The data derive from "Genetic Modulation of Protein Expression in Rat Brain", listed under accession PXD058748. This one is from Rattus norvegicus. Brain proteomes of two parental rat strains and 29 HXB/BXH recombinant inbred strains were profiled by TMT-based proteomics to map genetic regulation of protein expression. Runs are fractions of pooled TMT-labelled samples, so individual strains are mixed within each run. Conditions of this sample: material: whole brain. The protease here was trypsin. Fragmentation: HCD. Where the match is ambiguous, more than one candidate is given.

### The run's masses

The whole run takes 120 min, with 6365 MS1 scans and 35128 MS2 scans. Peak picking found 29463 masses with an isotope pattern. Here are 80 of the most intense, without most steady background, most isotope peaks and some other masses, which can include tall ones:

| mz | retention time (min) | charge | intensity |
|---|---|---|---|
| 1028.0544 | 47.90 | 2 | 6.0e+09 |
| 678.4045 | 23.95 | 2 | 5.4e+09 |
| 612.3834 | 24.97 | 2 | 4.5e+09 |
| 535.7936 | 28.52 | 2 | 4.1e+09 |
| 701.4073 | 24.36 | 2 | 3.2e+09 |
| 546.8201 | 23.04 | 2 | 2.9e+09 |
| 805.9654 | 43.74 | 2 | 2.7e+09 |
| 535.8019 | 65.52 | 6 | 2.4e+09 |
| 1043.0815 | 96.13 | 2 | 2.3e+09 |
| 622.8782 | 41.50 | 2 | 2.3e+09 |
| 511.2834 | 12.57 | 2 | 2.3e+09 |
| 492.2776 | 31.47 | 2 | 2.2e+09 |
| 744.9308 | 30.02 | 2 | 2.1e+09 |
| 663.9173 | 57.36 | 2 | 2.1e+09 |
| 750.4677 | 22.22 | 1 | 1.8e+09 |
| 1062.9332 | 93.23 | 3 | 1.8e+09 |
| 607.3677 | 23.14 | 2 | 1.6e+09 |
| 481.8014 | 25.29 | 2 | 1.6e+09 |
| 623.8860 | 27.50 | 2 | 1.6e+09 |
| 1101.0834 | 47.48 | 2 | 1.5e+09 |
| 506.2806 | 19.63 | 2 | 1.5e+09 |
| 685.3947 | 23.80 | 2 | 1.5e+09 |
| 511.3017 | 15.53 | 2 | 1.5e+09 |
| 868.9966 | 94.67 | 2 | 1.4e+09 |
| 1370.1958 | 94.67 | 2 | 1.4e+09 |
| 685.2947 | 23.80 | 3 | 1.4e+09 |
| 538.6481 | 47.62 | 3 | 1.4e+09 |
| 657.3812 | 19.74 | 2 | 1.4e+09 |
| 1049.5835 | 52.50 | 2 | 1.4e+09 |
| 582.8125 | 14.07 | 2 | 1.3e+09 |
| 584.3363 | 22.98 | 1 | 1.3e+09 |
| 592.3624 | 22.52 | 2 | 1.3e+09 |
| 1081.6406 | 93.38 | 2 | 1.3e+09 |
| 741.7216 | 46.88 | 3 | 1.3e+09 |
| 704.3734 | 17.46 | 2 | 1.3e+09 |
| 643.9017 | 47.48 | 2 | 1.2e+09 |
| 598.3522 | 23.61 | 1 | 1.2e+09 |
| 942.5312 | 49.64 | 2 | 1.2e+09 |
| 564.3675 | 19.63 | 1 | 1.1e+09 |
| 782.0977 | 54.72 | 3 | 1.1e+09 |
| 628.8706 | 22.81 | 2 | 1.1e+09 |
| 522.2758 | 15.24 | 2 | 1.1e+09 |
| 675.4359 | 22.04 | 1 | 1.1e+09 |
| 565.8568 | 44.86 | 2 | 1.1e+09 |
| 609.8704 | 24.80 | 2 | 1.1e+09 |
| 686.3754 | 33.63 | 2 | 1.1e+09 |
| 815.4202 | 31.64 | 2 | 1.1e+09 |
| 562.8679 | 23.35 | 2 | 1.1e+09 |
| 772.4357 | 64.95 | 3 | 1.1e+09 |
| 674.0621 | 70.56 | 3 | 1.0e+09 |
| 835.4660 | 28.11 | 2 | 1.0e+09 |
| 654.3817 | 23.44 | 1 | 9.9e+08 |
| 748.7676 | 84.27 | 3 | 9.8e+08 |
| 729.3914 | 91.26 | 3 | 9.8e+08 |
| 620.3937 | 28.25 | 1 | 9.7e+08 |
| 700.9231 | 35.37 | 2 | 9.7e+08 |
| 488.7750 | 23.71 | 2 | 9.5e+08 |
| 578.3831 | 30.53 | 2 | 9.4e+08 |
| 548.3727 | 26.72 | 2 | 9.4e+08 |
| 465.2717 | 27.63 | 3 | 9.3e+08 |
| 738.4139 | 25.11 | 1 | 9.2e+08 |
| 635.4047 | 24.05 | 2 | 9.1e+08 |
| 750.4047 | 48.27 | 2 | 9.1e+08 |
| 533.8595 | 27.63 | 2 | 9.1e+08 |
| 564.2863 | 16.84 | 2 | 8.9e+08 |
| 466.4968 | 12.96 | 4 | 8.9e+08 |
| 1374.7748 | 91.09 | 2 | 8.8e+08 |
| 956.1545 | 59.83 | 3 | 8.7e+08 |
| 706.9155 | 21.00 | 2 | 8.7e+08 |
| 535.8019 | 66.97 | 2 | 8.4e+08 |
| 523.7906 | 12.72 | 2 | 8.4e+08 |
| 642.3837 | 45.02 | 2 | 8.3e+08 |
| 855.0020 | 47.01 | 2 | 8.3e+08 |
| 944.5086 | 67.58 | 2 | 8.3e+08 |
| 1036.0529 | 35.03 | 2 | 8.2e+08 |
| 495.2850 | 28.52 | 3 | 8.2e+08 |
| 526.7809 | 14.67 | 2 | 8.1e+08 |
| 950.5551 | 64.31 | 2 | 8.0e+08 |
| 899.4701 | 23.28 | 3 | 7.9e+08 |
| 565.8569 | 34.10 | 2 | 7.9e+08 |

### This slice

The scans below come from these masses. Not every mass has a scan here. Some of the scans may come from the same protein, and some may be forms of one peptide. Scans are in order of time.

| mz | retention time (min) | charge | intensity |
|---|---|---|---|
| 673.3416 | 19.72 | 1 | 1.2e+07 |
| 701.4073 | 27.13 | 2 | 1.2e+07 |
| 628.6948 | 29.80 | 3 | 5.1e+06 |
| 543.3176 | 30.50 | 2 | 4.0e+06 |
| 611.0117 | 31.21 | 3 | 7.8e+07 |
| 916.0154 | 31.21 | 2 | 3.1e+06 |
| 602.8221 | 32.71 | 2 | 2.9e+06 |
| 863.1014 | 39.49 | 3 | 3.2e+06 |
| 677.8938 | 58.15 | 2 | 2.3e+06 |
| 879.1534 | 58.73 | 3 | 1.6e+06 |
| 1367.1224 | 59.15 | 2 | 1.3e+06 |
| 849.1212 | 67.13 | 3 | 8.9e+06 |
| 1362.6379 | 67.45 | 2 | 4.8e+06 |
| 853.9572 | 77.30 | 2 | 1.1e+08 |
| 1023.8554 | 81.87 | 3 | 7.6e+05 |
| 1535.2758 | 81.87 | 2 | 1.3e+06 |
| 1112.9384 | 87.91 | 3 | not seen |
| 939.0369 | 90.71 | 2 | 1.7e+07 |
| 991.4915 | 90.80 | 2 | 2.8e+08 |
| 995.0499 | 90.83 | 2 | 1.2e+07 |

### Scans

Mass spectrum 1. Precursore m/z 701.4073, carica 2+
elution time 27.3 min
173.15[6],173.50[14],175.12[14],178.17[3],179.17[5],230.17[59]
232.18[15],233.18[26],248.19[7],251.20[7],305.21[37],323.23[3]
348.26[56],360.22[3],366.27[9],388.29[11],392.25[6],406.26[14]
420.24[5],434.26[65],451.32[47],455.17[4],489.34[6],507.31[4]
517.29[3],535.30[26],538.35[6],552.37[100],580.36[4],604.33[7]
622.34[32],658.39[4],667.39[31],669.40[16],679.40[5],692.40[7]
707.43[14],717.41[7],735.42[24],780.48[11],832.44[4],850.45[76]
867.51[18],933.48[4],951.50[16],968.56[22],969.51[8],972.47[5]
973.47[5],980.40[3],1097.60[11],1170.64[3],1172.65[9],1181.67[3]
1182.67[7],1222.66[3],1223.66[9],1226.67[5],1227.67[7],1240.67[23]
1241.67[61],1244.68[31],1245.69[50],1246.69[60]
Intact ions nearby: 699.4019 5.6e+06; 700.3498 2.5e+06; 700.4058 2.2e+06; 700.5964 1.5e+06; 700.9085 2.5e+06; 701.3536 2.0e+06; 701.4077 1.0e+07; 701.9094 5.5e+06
Fragment matches:
552.37 → y2
850.45 → b5
434.26 → b1
451.32 → y1
305.21 → cleaved tag
622.34 → b3
667.39 → y3
535.30 → b2
735.42 → b4
968.56 → y6
867.51 → y5
951.50 → b6
406.26 → a1
707.43 → a4
780.48 → y4
604.33 → b3-H2O
692.40 → prec-H2O++
717.41 → b4-H2O
507.31 → a2
933.48 → b6-H2O
832.44 → b5-H2O
517.29 → b2-H2O
Sequences that fit:
#1 (tmtpro)-ETSLDTK(tmtpro): very high, 99%

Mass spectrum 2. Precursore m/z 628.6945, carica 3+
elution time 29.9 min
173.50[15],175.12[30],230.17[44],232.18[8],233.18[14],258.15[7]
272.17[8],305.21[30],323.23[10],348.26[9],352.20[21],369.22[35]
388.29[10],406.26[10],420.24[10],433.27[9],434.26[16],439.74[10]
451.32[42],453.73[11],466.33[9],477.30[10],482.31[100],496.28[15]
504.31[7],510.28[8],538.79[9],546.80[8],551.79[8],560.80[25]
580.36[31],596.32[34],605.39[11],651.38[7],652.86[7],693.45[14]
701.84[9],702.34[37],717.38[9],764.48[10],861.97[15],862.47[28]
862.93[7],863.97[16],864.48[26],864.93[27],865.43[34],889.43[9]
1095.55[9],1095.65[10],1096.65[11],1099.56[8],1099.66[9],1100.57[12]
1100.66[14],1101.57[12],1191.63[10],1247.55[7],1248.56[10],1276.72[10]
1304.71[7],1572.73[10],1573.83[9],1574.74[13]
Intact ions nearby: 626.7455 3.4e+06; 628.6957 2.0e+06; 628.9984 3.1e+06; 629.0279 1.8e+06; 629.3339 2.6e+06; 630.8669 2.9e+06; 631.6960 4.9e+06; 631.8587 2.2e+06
Fragment matches:
451.32 → y1
596.32 → b8++
580.36 → y2
305.21 → cleaved tag
560.80 → b7++
693.45 → y3
453.73 → b5++
420.24 → b1
764.48 → y4
1191.63 → b8
1276.72 → a9
717.38 → b10++
889.43 → b5-NH3
433.27 → y5++
551.79 → b7-H2O++
510.28 → b6++
1304.71 → b9
652.86 → b9++
Sequences that fit:
#1 (tmtpro)-DRDSQITAIEK(tmtpro): very high, 99%

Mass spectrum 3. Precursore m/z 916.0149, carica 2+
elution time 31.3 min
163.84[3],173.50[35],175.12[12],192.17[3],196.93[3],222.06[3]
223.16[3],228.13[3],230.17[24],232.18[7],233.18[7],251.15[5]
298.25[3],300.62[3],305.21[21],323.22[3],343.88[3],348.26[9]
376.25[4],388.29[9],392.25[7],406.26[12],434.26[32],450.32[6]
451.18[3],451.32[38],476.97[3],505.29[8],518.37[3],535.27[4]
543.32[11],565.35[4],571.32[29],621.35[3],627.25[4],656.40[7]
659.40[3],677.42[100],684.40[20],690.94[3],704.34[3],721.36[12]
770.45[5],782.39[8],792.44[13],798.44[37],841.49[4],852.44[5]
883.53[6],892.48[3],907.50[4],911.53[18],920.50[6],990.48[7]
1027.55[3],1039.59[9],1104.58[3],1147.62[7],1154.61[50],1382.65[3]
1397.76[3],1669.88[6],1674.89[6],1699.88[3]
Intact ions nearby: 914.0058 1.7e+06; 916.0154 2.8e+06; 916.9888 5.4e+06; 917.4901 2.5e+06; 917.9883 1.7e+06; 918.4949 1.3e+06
Fragment matches:
677.42 → y3
1154.61 → b7
451.32 → y1
798.44 → b4
434.26 → b1
571.32 → b2
305.21 → cleaved tag
684.40 → b3
911.53 → b5
792.44 → y4
406.26 → a1
543.32 → a2
1039.59 → b6
656.40 → a3
1147.62 → y7
883.53 → a5
920.50 → y5
770.45 → a4
251.15 → HL internal
907.50 → prec-NH3++
1397.76 → y9
228.13 → LN internal
659.40 → y3-H2O
223.16 → HL-CO internal
Sequences that fit:
#1 (tmtpro)-EHLNIQDPEK(tmtpro): very high, 99%

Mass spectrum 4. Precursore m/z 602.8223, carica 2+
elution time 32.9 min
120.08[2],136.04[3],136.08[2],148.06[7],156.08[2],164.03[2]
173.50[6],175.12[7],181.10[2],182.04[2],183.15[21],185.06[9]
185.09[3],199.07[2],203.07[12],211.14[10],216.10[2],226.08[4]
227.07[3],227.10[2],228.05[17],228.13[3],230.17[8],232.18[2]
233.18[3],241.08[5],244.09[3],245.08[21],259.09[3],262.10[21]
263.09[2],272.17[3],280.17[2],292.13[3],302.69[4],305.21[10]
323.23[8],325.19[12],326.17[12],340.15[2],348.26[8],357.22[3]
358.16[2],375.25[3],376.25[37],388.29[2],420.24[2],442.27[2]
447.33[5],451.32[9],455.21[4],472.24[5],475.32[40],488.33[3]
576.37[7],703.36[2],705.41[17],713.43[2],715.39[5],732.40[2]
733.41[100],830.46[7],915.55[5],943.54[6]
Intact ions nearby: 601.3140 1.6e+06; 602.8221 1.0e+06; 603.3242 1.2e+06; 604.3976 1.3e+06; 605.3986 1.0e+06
Fragment matches:
733.41 → b4
475.32 → b2
376.25 → b1
245.08 → y2-NH3
262.10 → y2
183.15 → PL-CO internal
705.41 → a4
325.19 → PLN internal
305.21 → cleaved tag
211.14 → PL internal
348.26 → a1
576.37 → a3
148.06 → y1
830.46 → b5
943.54 → b6
472.24 → y4
715.39 → b4-H2O
241.08 → EE-H2O internal
915.55 → a6
447.33 → a2
455.21 → y4-NH3
244.09 → y2-H2O
259.09 → EE internal
228.13 → LN internal
358.16 → y3-NH3
227.10 → EP internal
Sequences that fit:
#1 (tmtpro)-AVEEPLNE: high, 85%

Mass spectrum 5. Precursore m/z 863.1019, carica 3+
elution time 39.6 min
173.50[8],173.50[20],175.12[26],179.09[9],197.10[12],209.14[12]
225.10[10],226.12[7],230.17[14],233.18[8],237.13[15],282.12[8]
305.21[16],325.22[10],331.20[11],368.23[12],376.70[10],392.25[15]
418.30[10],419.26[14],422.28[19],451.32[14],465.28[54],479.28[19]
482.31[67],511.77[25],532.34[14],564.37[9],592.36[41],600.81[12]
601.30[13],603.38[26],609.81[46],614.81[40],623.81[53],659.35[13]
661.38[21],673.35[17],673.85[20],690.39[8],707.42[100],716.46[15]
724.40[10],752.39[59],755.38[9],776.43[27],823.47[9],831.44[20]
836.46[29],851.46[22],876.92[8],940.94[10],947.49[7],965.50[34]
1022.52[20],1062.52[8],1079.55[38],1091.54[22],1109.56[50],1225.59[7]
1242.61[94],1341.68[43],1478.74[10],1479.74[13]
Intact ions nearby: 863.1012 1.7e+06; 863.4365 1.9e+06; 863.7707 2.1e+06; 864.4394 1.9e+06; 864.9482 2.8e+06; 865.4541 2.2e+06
Fragment matches:
707.42 → y6
1242.61 → y10
482.31 → y4
752.39 → b4
465.28 → y4-NH3
623.81 → b9++
1109.56 → b8
1341.68 → y11
592.36 → b3
614.81 → b9-H2O++
1079.55 → y9
965.50 → b6
836.46 → y7
175.12 → y1
851.46 → b5
1091.54 → b8-H2O
1022.52 → b7
673.85 → b10++ isotope
479.28 → b2
673.35 → b10++
305.21 → cleaved tag
392.25 → b1
237.13 → HV internal
1479.74 → y12 isotope
197.10 → SH-CO internal
209.14 → HV-CO internal
368.23 → y3-NH3
1478.74 → y12
940.94 → b14++
225.10 → SH internal
724.40 → a4
564.37 → a3
823.47 → a5
282.12 → GSH internal
690.39 → y6-NH3
1062.52 → y9-NH3
226.12 → PQ internal
1225.59 → y10-NH3
947.49 → b6-H2O
Sequences that fit:
#1 (tmtpro)-SSLC(cam)VNGSHVYNEEPQPPLR: very high, 99%

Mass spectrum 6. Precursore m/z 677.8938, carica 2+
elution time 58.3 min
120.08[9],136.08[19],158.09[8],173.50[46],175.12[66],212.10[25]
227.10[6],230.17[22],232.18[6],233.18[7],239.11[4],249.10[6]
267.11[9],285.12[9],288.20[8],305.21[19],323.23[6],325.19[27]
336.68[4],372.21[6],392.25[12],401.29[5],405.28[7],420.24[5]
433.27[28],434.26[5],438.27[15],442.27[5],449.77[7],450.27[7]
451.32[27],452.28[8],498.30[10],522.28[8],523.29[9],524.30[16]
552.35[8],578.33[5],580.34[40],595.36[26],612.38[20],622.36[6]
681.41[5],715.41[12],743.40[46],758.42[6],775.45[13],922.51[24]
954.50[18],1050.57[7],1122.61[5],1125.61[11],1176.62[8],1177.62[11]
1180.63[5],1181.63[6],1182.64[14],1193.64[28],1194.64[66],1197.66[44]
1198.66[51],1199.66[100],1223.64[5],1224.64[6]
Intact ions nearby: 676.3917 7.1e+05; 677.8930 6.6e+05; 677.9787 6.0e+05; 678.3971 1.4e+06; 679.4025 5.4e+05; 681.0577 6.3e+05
Fragment matches:
175.12 → y1
743.40 → b3
580.34 → b2
433.27 → b1
325.19 → PNL internal
595.36 → y5-NH3
922.51 → y7
612.38 → y5
136.08 → Imm-Y
305.21 → cleaved tag
954.50 → b5
438.27 → PNLI internal
775.45 → y6
715.41 → a3
498.30 → y4-NH3
120.08 → Imm-F
158.09 → y1-NH3
288.20 → y2
552.35 → a2
405.28 → a1
758.42 → y6-NH3
401.29 → y3
Sequences that fit:
#1 (tmtpro)-QFYPNLIR: very high, 99%

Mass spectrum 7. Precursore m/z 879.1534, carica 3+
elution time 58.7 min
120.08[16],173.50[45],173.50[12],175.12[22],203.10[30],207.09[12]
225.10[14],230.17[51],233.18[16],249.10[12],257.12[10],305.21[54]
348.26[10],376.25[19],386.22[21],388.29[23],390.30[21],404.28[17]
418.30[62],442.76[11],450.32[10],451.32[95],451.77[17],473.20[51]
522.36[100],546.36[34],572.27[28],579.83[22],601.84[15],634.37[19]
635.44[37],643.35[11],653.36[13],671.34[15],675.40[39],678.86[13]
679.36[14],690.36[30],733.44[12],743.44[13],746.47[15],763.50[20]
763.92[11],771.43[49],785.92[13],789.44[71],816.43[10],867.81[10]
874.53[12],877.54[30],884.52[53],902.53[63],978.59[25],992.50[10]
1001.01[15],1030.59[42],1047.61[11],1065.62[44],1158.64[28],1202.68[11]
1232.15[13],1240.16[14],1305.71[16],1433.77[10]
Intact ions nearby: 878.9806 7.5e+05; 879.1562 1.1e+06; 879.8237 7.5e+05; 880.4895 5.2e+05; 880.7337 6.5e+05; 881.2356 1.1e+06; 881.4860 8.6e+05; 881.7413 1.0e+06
Fragment matches:
522.36 → y2
451.32 → y1
789.44 → b4
902.53 → b5
418.30 → b1
305.21 → cleaved tag
884.52 → b5-H2O
771.43 → b4-H2O
1065.62 → y7
1030.59 → b6
675.40 → b3
635.44 → y3
546.36 → b2
877.54 → y5
1158.64 → b7
978.59 → y6
390.30 → a1
763.50 → y4
1305.71 → b8
120.08 → Imm-F
1001.01 → b14++
601.84 → y8++
746.47 → y4-NH3
225.10 → HS internal
785.92 → b10++
874.53 → a5
207.09 → HS-H2O internal
1047.61 → y7-H2O
1202.68 → y8
257.12 → QQ internal
992.50 → b14-NH3++
1433.77 → b9
Sequences that fit:
#1 (tmtpro)-LQENLQQFQHSTNQLAK(tmtpro): very high, 99%

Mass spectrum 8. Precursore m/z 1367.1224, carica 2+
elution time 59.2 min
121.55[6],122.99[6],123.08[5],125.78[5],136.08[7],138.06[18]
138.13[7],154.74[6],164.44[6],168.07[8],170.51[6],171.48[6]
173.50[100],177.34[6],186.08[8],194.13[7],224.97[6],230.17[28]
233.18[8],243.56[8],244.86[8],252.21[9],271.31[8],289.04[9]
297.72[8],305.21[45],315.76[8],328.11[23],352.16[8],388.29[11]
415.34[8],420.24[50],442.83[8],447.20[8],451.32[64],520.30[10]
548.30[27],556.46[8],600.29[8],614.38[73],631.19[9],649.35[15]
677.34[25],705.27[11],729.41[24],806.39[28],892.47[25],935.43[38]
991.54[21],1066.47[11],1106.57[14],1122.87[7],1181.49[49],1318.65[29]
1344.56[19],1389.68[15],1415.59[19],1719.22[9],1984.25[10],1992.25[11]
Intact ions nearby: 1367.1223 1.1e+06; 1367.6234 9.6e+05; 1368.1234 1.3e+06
Fragment matches:
614.38 → y2
451.32 → y1
420.24 → b1
1181.49 → b7
305.21 → cleaved tag
935.43 → b5
1318.65 → y8
806.39 → b4
548.30 → b2
892.47 → y4
677.34 → b3
729.41 → y3
328.11 → PDD internal
991.54 → y5
1344.56 → b8
1415.59 → b9
1389.68 → y9
649.35 → a3
1106.57 → y6
705.27 → PDDVYD internal
1066.47 → b6
520.30 → a2
136.08 → Imm-Y
Sequences that fit:
#1 (tmtpro)-DQEEEMDYAPDDVYDYK(tmtpro): very high, 99%

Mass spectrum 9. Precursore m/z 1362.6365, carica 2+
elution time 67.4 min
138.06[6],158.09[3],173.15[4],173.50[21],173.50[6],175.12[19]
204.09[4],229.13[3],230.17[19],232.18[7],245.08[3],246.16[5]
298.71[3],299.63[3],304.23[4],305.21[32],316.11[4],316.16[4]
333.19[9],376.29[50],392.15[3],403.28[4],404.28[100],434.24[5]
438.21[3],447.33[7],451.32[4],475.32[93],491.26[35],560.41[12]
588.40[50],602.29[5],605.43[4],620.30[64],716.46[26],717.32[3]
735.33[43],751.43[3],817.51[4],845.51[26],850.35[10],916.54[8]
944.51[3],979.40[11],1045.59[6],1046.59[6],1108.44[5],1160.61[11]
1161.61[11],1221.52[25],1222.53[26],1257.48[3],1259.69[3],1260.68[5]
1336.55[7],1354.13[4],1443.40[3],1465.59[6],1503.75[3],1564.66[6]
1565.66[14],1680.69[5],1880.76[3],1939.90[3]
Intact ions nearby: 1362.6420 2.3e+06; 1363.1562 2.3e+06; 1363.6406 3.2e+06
Fragment matches:
404.28 → b1
475.32 → b2
620.30 → y6
588.40 → b3
376.29 → a1
735.33 → y7
491.26 → y5
305.21 → cleaved tag
1222.53 → y11 isotope
845.51 → b5
716.46 → b4
1221.52 → y11
175.12 → y1
560.41 → a3
1161.61 → b8 isotope
979.40 → y9
1160.61 → b8
850.35 → y8
333.19 → y3
916.54 → b6
1336.55 → y12
447.33 → a2
1046.59 → b7 isotope
1465.59 → y13
1045.59 → b7
1564.66 → y14
1108.44 → y10
434.24 → y4
246.16 → y2
602.29 → y6-H2O
1260.68 → b9 isotope
316.16 → y3-NH3
817.51 → a5
316.11 → AED internal
1354.13 → prec-NH3++
717.32 → y7-H2O
1259.69 → b9
229.13 → y2-NH3
1503.75 → b11
158.09 → y1-NH3
245.08 → ED internal
Sequences that fit:
#1 (tmtpro)-VAIQEAEDVEDLEEDDEGTSAR: very high, 99%

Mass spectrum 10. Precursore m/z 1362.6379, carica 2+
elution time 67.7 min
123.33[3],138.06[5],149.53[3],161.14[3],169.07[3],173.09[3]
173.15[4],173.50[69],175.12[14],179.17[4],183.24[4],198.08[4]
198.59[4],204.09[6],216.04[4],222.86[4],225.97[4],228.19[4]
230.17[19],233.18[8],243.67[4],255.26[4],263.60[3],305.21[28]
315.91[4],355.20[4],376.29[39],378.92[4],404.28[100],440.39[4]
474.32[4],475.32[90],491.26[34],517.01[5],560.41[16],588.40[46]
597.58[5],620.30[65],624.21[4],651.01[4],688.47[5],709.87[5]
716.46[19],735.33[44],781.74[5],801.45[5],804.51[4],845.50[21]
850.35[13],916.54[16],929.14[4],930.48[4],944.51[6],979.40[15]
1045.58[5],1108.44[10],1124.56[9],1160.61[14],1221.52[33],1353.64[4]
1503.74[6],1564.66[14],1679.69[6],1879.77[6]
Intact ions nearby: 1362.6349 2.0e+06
The same precursor as scan 9 and at about the same time. The peaks in common include that scan's y5, y6, y7, y8, y9, y10, y11 and y14.
Fragment matches:
404.28 → b1
475.32 → b2
620.30 → y6
588.40 → b3
735.33 → y7
376.29 → a1
491.26 → y5
1221.52 → y11
305.21 → cleaved tag
845.50 → b5
716.46 → b4
560.41 → a3
916.54 → b6
979.40 → y9
175.12 → y1
1160.61 → b8
1564.66 → y14
850.35 → y8
1108.44 → y10
1503.74 → b11
1879.77 → y17
1679.69 → y15
688.47 → a4
1045.58 → b7
1353.64 → prec-H2O++
Sequences that fit:
#1 (tmtpro)-VAIQEAEDVEDLEEDDEGTSAR: very high, 99%

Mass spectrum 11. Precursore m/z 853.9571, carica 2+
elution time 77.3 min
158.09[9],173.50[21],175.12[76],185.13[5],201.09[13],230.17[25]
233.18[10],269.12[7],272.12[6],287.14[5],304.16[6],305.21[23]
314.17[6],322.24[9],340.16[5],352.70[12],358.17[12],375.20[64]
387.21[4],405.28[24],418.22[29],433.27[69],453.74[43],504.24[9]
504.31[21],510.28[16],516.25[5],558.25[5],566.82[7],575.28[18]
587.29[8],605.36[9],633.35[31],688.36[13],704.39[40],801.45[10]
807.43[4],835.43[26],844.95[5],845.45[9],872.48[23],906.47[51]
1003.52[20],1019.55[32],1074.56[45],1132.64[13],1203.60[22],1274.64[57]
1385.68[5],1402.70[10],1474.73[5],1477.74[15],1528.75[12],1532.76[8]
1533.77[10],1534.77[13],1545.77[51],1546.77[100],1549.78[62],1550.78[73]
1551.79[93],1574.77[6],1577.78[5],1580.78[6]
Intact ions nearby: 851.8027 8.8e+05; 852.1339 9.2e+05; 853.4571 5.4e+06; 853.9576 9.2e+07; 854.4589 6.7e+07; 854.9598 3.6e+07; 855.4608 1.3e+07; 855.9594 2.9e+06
Fragment matches:
175.12 → y1
433.27 → b1
375.20 → y3
1274.64 → y12
906.47 → b6
1074.56 → y10
704.39 → b4
1019.55 → b7
633.35 → b3
835.43 → b5
405.28 → a1
305.21 → cleaved tag
872.48 → y8
1203.60 → y11
504.31 → b2
1003.52 → y9
575.28 → y5
1132.64 → b8
688.36 → y6
201.09 → AE internal
358.17 → y3-NH3
801.45 → y7
158.09 → y1-NH3
504.24 → y4
845.45 → prec-NH3++
605.36 → a3
304.16 → y2
314.17 → LAE internal
272.12 → AEA internal
287.14 → y2-NH3
185.13 → AL internal
558.25 → y5-NH3
844.95 → prec-H2O++
387.21 → AMAL internal
807.43 → a5
Sequences that fit:
#1 (tmtpro)-QAEAMALLAEAER: very high, 99%

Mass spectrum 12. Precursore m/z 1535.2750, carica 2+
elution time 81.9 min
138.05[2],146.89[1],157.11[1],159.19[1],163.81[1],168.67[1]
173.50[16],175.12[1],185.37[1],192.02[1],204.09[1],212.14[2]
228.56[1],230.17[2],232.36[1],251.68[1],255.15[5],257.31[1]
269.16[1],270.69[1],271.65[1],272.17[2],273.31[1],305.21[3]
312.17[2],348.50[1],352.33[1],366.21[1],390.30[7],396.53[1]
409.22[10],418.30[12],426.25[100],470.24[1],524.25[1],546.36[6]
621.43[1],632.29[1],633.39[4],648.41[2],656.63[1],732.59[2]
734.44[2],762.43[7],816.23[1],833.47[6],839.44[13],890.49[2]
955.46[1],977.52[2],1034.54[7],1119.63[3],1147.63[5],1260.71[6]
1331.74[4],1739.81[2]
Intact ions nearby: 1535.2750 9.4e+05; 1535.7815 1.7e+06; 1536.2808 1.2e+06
Fragment matches:
426.25 → y4
839.44 → y8
418.30 → b1
409.22 → y4-NH3
762.43 → b4
1034.54 → b8
390.30 → a1
833.47 → b5
1260.71 → b10
546.36 → b2
1147.63 → b9
255.15 → y2-NH3
1331.74 → b11
633.39 → b3
305.21 → cleaved tag
1119.63 → a9
272.17 → y2
312.17 → y3-NH3
977.52 → b7
734.44 → a4
890.49 → b6
524.25 → y5-NH3
175.12 → y1
157.11 → y1-H2O
Sequences that fit:
#1 (tmtpro)-LQSEAGSGILAPAGMGLEEDGLQDPGPR: very high, 99%

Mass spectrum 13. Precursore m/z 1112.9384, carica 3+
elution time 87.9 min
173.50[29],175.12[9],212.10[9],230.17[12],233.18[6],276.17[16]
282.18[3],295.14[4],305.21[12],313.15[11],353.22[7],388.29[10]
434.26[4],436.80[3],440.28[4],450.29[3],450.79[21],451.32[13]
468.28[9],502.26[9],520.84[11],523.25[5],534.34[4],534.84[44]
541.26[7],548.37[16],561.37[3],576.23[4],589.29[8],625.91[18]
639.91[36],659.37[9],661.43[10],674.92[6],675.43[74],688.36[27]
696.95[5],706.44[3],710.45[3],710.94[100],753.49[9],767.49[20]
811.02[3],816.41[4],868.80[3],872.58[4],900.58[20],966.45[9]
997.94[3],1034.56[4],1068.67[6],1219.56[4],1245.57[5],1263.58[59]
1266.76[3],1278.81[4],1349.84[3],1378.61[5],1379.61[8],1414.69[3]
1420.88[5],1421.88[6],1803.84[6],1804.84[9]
Fragment matches:
710.94 → b8++
675.43 → b7++
1263.58 → y11
534.84 → b4++
639.91 → b6++
688.36 → y6
450.79 → b2++
900.58 → b2
767.49 → b9++
276.17 → y2
305.21 → cleaved tag
313.15 → PNT internal
212.10 → PN internal
175.12 → y1
468.28 → b1
1804.84 → y16 isotope
502.26 → y4
966.45 → y8
589.29 → y5
1379.61 → y12 isotope
541.26 → PNTLD internal
353.22 → APLA internal
1068.67 → b4
1421.88 → b8 isotope
1803.84 → y16
1420.88 → b8
1378.61 → y12
1245.57 → y11-H2O
440.28 → a1
295.14 → PNT-H2O internal
872.58 → a2
1278.81 → b6
576.23 → PAEYD internal
1349.84 → b7
282.18 → APL internal
Sequences that fit:
#1 (tmtpro)-YK(tmtpro)PAPLAALPNTLDPAEYDVSPETR: very high, 99%

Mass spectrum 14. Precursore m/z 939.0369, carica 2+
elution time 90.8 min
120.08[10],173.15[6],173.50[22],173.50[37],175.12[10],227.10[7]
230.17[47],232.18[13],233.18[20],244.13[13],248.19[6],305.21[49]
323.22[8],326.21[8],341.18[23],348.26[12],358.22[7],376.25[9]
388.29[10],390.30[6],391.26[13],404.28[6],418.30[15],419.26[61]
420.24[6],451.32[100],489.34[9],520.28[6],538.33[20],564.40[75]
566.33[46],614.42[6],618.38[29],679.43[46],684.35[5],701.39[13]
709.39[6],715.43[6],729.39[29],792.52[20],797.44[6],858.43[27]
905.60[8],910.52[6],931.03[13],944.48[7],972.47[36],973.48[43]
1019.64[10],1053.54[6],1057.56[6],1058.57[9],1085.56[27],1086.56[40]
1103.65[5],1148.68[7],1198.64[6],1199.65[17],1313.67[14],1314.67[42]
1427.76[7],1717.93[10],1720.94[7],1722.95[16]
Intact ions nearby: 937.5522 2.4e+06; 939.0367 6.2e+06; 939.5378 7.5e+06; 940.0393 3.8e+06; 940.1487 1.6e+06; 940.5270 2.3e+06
Fragment matches:
451.32 → y1
564.40 → y2
419.26 → b1
305.21 → cleaved tag
566.33 → b2
679.43 → y3
973.48 → b5 isotope
972.47 → b5
729.39 → b3
858.43 → b4
1085.56 → b6
792.52 → y4
538.33 → a2
1313.67 → b8
391.26 → a1
701.39 → a3
1019.64 → y6
120.08 → Imm-F
905.60 → y5
1148.68 → y7
944.48 → a5
1057.56 → a6
1198.64 → b7
Sequences that fit:
#1 (tmtpro)-NFYENLIDLK(tmtpro): very high, 99%

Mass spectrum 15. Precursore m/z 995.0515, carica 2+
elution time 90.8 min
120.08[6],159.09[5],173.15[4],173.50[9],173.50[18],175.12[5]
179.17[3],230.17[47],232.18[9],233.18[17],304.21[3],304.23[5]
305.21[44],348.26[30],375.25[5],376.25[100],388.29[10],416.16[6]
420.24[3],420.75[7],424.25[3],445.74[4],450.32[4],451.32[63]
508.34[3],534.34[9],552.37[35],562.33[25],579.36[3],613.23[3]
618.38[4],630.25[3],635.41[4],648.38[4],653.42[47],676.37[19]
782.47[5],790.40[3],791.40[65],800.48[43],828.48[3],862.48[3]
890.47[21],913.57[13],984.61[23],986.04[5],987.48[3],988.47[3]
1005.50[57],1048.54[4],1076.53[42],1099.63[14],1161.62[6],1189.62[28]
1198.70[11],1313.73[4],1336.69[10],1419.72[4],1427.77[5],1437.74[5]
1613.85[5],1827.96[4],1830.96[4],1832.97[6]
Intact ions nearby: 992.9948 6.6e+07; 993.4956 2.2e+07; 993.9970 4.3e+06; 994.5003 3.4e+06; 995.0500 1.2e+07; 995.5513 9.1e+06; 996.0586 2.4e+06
Fragment matches:
376.25 → b1
791.40 → b4
451.32 → y1
1005.50 → b6
653.42 → y3
305.21 → cleaved tag
800.48 → y4
1076.53 → b7
552.37 → y2
348.26 → a1
1189.62 → b8
562.33 → b2
984.61 → y6
890.47 → b5
676.37 → b3
1099.63 → y7
913.57 → y5
1198.70 → y8
1336.69 → b9
534.34 → a2
1161.62 → a8
416.16 → WND internal
120.08 → Imm-F
1427.77 → y10
159.09 → Imm-W
1613.85 → y11
986.04 → prec-H2O++
1437.74 → b10
782.47 → y4-H2O
1419.72 → b10-H2O
1048.54 → a7
648.38 → a3
1313.73 → y9
635.41 → y3-H2O
862.48 → a5
987.48 → b6-H2O
988.47 → b6-NH3
Sequences that fit:
#1 (tmtpro)-AWNDVDALFTTK(tmtpro): very high, 99%

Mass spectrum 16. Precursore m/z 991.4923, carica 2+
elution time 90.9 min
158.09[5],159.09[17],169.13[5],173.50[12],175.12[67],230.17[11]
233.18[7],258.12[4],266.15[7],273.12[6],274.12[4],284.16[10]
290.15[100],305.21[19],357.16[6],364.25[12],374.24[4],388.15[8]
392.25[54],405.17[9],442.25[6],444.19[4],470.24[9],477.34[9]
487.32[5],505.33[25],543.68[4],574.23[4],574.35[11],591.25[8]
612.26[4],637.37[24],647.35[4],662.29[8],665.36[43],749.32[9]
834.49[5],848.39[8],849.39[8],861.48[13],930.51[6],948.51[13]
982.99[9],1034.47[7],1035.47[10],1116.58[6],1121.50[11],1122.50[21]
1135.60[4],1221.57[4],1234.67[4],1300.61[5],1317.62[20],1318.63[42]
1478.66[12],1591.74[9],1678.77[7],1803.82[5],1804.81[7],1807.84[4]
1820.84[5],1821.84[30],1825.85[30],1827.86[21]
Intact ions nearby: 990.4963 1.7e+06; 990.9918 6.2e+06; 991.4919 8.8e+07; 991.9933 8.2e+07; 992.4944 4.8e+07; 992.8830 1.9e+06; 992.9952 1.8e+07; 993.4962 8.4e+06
Fragment matches:
290.15 → y2
175.12 → y1
392.25 → b1
665.36 → b3
505.33 → b2
637.37 → a3
1317.62 → y11
305.21 → cleaved tag
159.09 → Imm-W
861.48 → b5
948.51 → b6
364.25 → a1
1121.50 → y9
284.16 → PVS internal
405.17 → y3
470.24 → LC(cam)PV internal
749.32 → y6
477.34 → a2
982.99 → prec-NH3++
591.25 → y4
662.29 → y5
849.39 → y7 isotope
388.15 → y3-NH3
848.39 → y7
1034.47 → y8
266.15 → PVS-H2O internal
273.12 → y2-NH3
357.16 → C(cam)PV internal
1116.58 → b7-H2O
930.51 → b6-H2O
487.32 → b2-H2O
158.09 → y1-NH3
574.23 → y4-NH3
274.12 → SW internal
647.35 → b3-H2O
258.12 → AW internal
444.19 → C(cam)PVS internal
Sequences that fit:
#1 (tmtpro)-SLC(cam)PVSWVSAWDDR: very high, 99%

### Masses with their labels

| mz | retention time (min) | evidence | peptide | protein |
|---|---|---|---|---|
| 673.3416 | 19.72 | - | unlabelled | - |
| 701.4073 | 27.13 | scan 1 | (tmtpro)-ETSLDTK(tmtpro) | Gfap |
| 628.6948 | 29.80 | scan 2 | (tmtpro)-DRDSQITAIEK(tmtpro) | Paf1 |
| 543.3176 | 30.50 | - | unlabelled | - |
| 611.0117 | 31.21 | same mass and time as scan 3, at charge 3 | (tmtpro)-EHLNIQDPEK(tmtpro) | Vipas39 |
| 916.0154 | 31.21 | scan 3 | (tmtpro)-EHLNIQDPEK(tmtpro) | Vipas39 |
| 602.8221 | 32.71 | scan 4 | (tmtpro)-AVEEPLNE | Cd47 |
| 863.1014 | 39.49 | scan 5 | (tmtpro)-SSLC(cam)VNGSHVYNEEPQPPLR | Rab11fip5 |
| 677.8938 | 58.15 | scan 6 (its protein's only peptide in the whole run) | (tmtpro)-QFYPNLIR | Selenbp1 (rests on one peptide) |
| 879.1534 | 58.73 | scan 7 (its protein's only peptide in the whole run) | (tmtpro)-LQENLQQFQHSTNQLAK(tmtpro) | Stx12 (rests on one peptide) |
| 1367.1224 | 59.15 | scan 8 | (tmtpro)-DQEEEMDYAPDDVYDYK(tmtpro) | Paf1 |
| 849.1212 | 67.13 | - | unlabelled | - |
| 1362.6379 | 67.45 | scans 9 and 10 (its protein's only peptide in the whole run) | (tmtpro)-VAIQEAEDVEDLEEDDEGTSAR | Larp6 (rests on one peptide) |
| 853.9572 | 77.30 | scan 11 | (tmtpro)-QAEAMALLAEAER | Napa |
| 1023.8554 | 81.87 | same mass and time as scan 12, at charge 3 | (tmtpro)-LQSEAGSGILAPAGMGLEEDGLQDPGPR | Rab11fip5 |
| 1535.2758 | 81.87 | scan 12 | (tmtpro)-LQSEAGSGILAPAGMGLEEDGLQDPGPR | Rab11fip5 |
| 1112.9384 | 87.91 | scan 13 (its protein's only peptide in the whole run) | (tmtpro)-YK(tmtpro)PAPLAALPNTLDPAEYDVSPETR | Ndufb4 (rests on one peptide) |
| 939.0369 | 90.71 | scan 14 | (tmtpro)-NFYENLIDLK(tmtpro) | Upf2 |
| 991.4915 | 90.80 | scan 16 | (tmtpro)-SLC(cam)PVSWVSAWDDR | RCG63044 (A6HV08) |
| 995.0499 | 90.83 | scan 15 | (tmtpro)-AWNDVDALFTTK(tmtpro) | Vipas39 |

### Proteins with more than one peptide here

- Scans 2 and 8: 2 peptides of RNA polymerase II-associated factor 1 homolog (Paf1, Q4V886). These scans cover residues 171-181 and 274-290 of its 535 residues.
- Scans 3 and 15: 2 peptides of Spermatogenesis-defective protein 39 homolog (Vipas39, Q5PQN6). These scans cover residues 227-236 and 349-360 of its 460 residues.
- Scans 5 and 12: 2 peptides of Rab11 family-interacting protein 5 (Rab11fip5, A0A0G2K1W1). These scans cover residues 334-353 and 651-678 of its 1317 residues.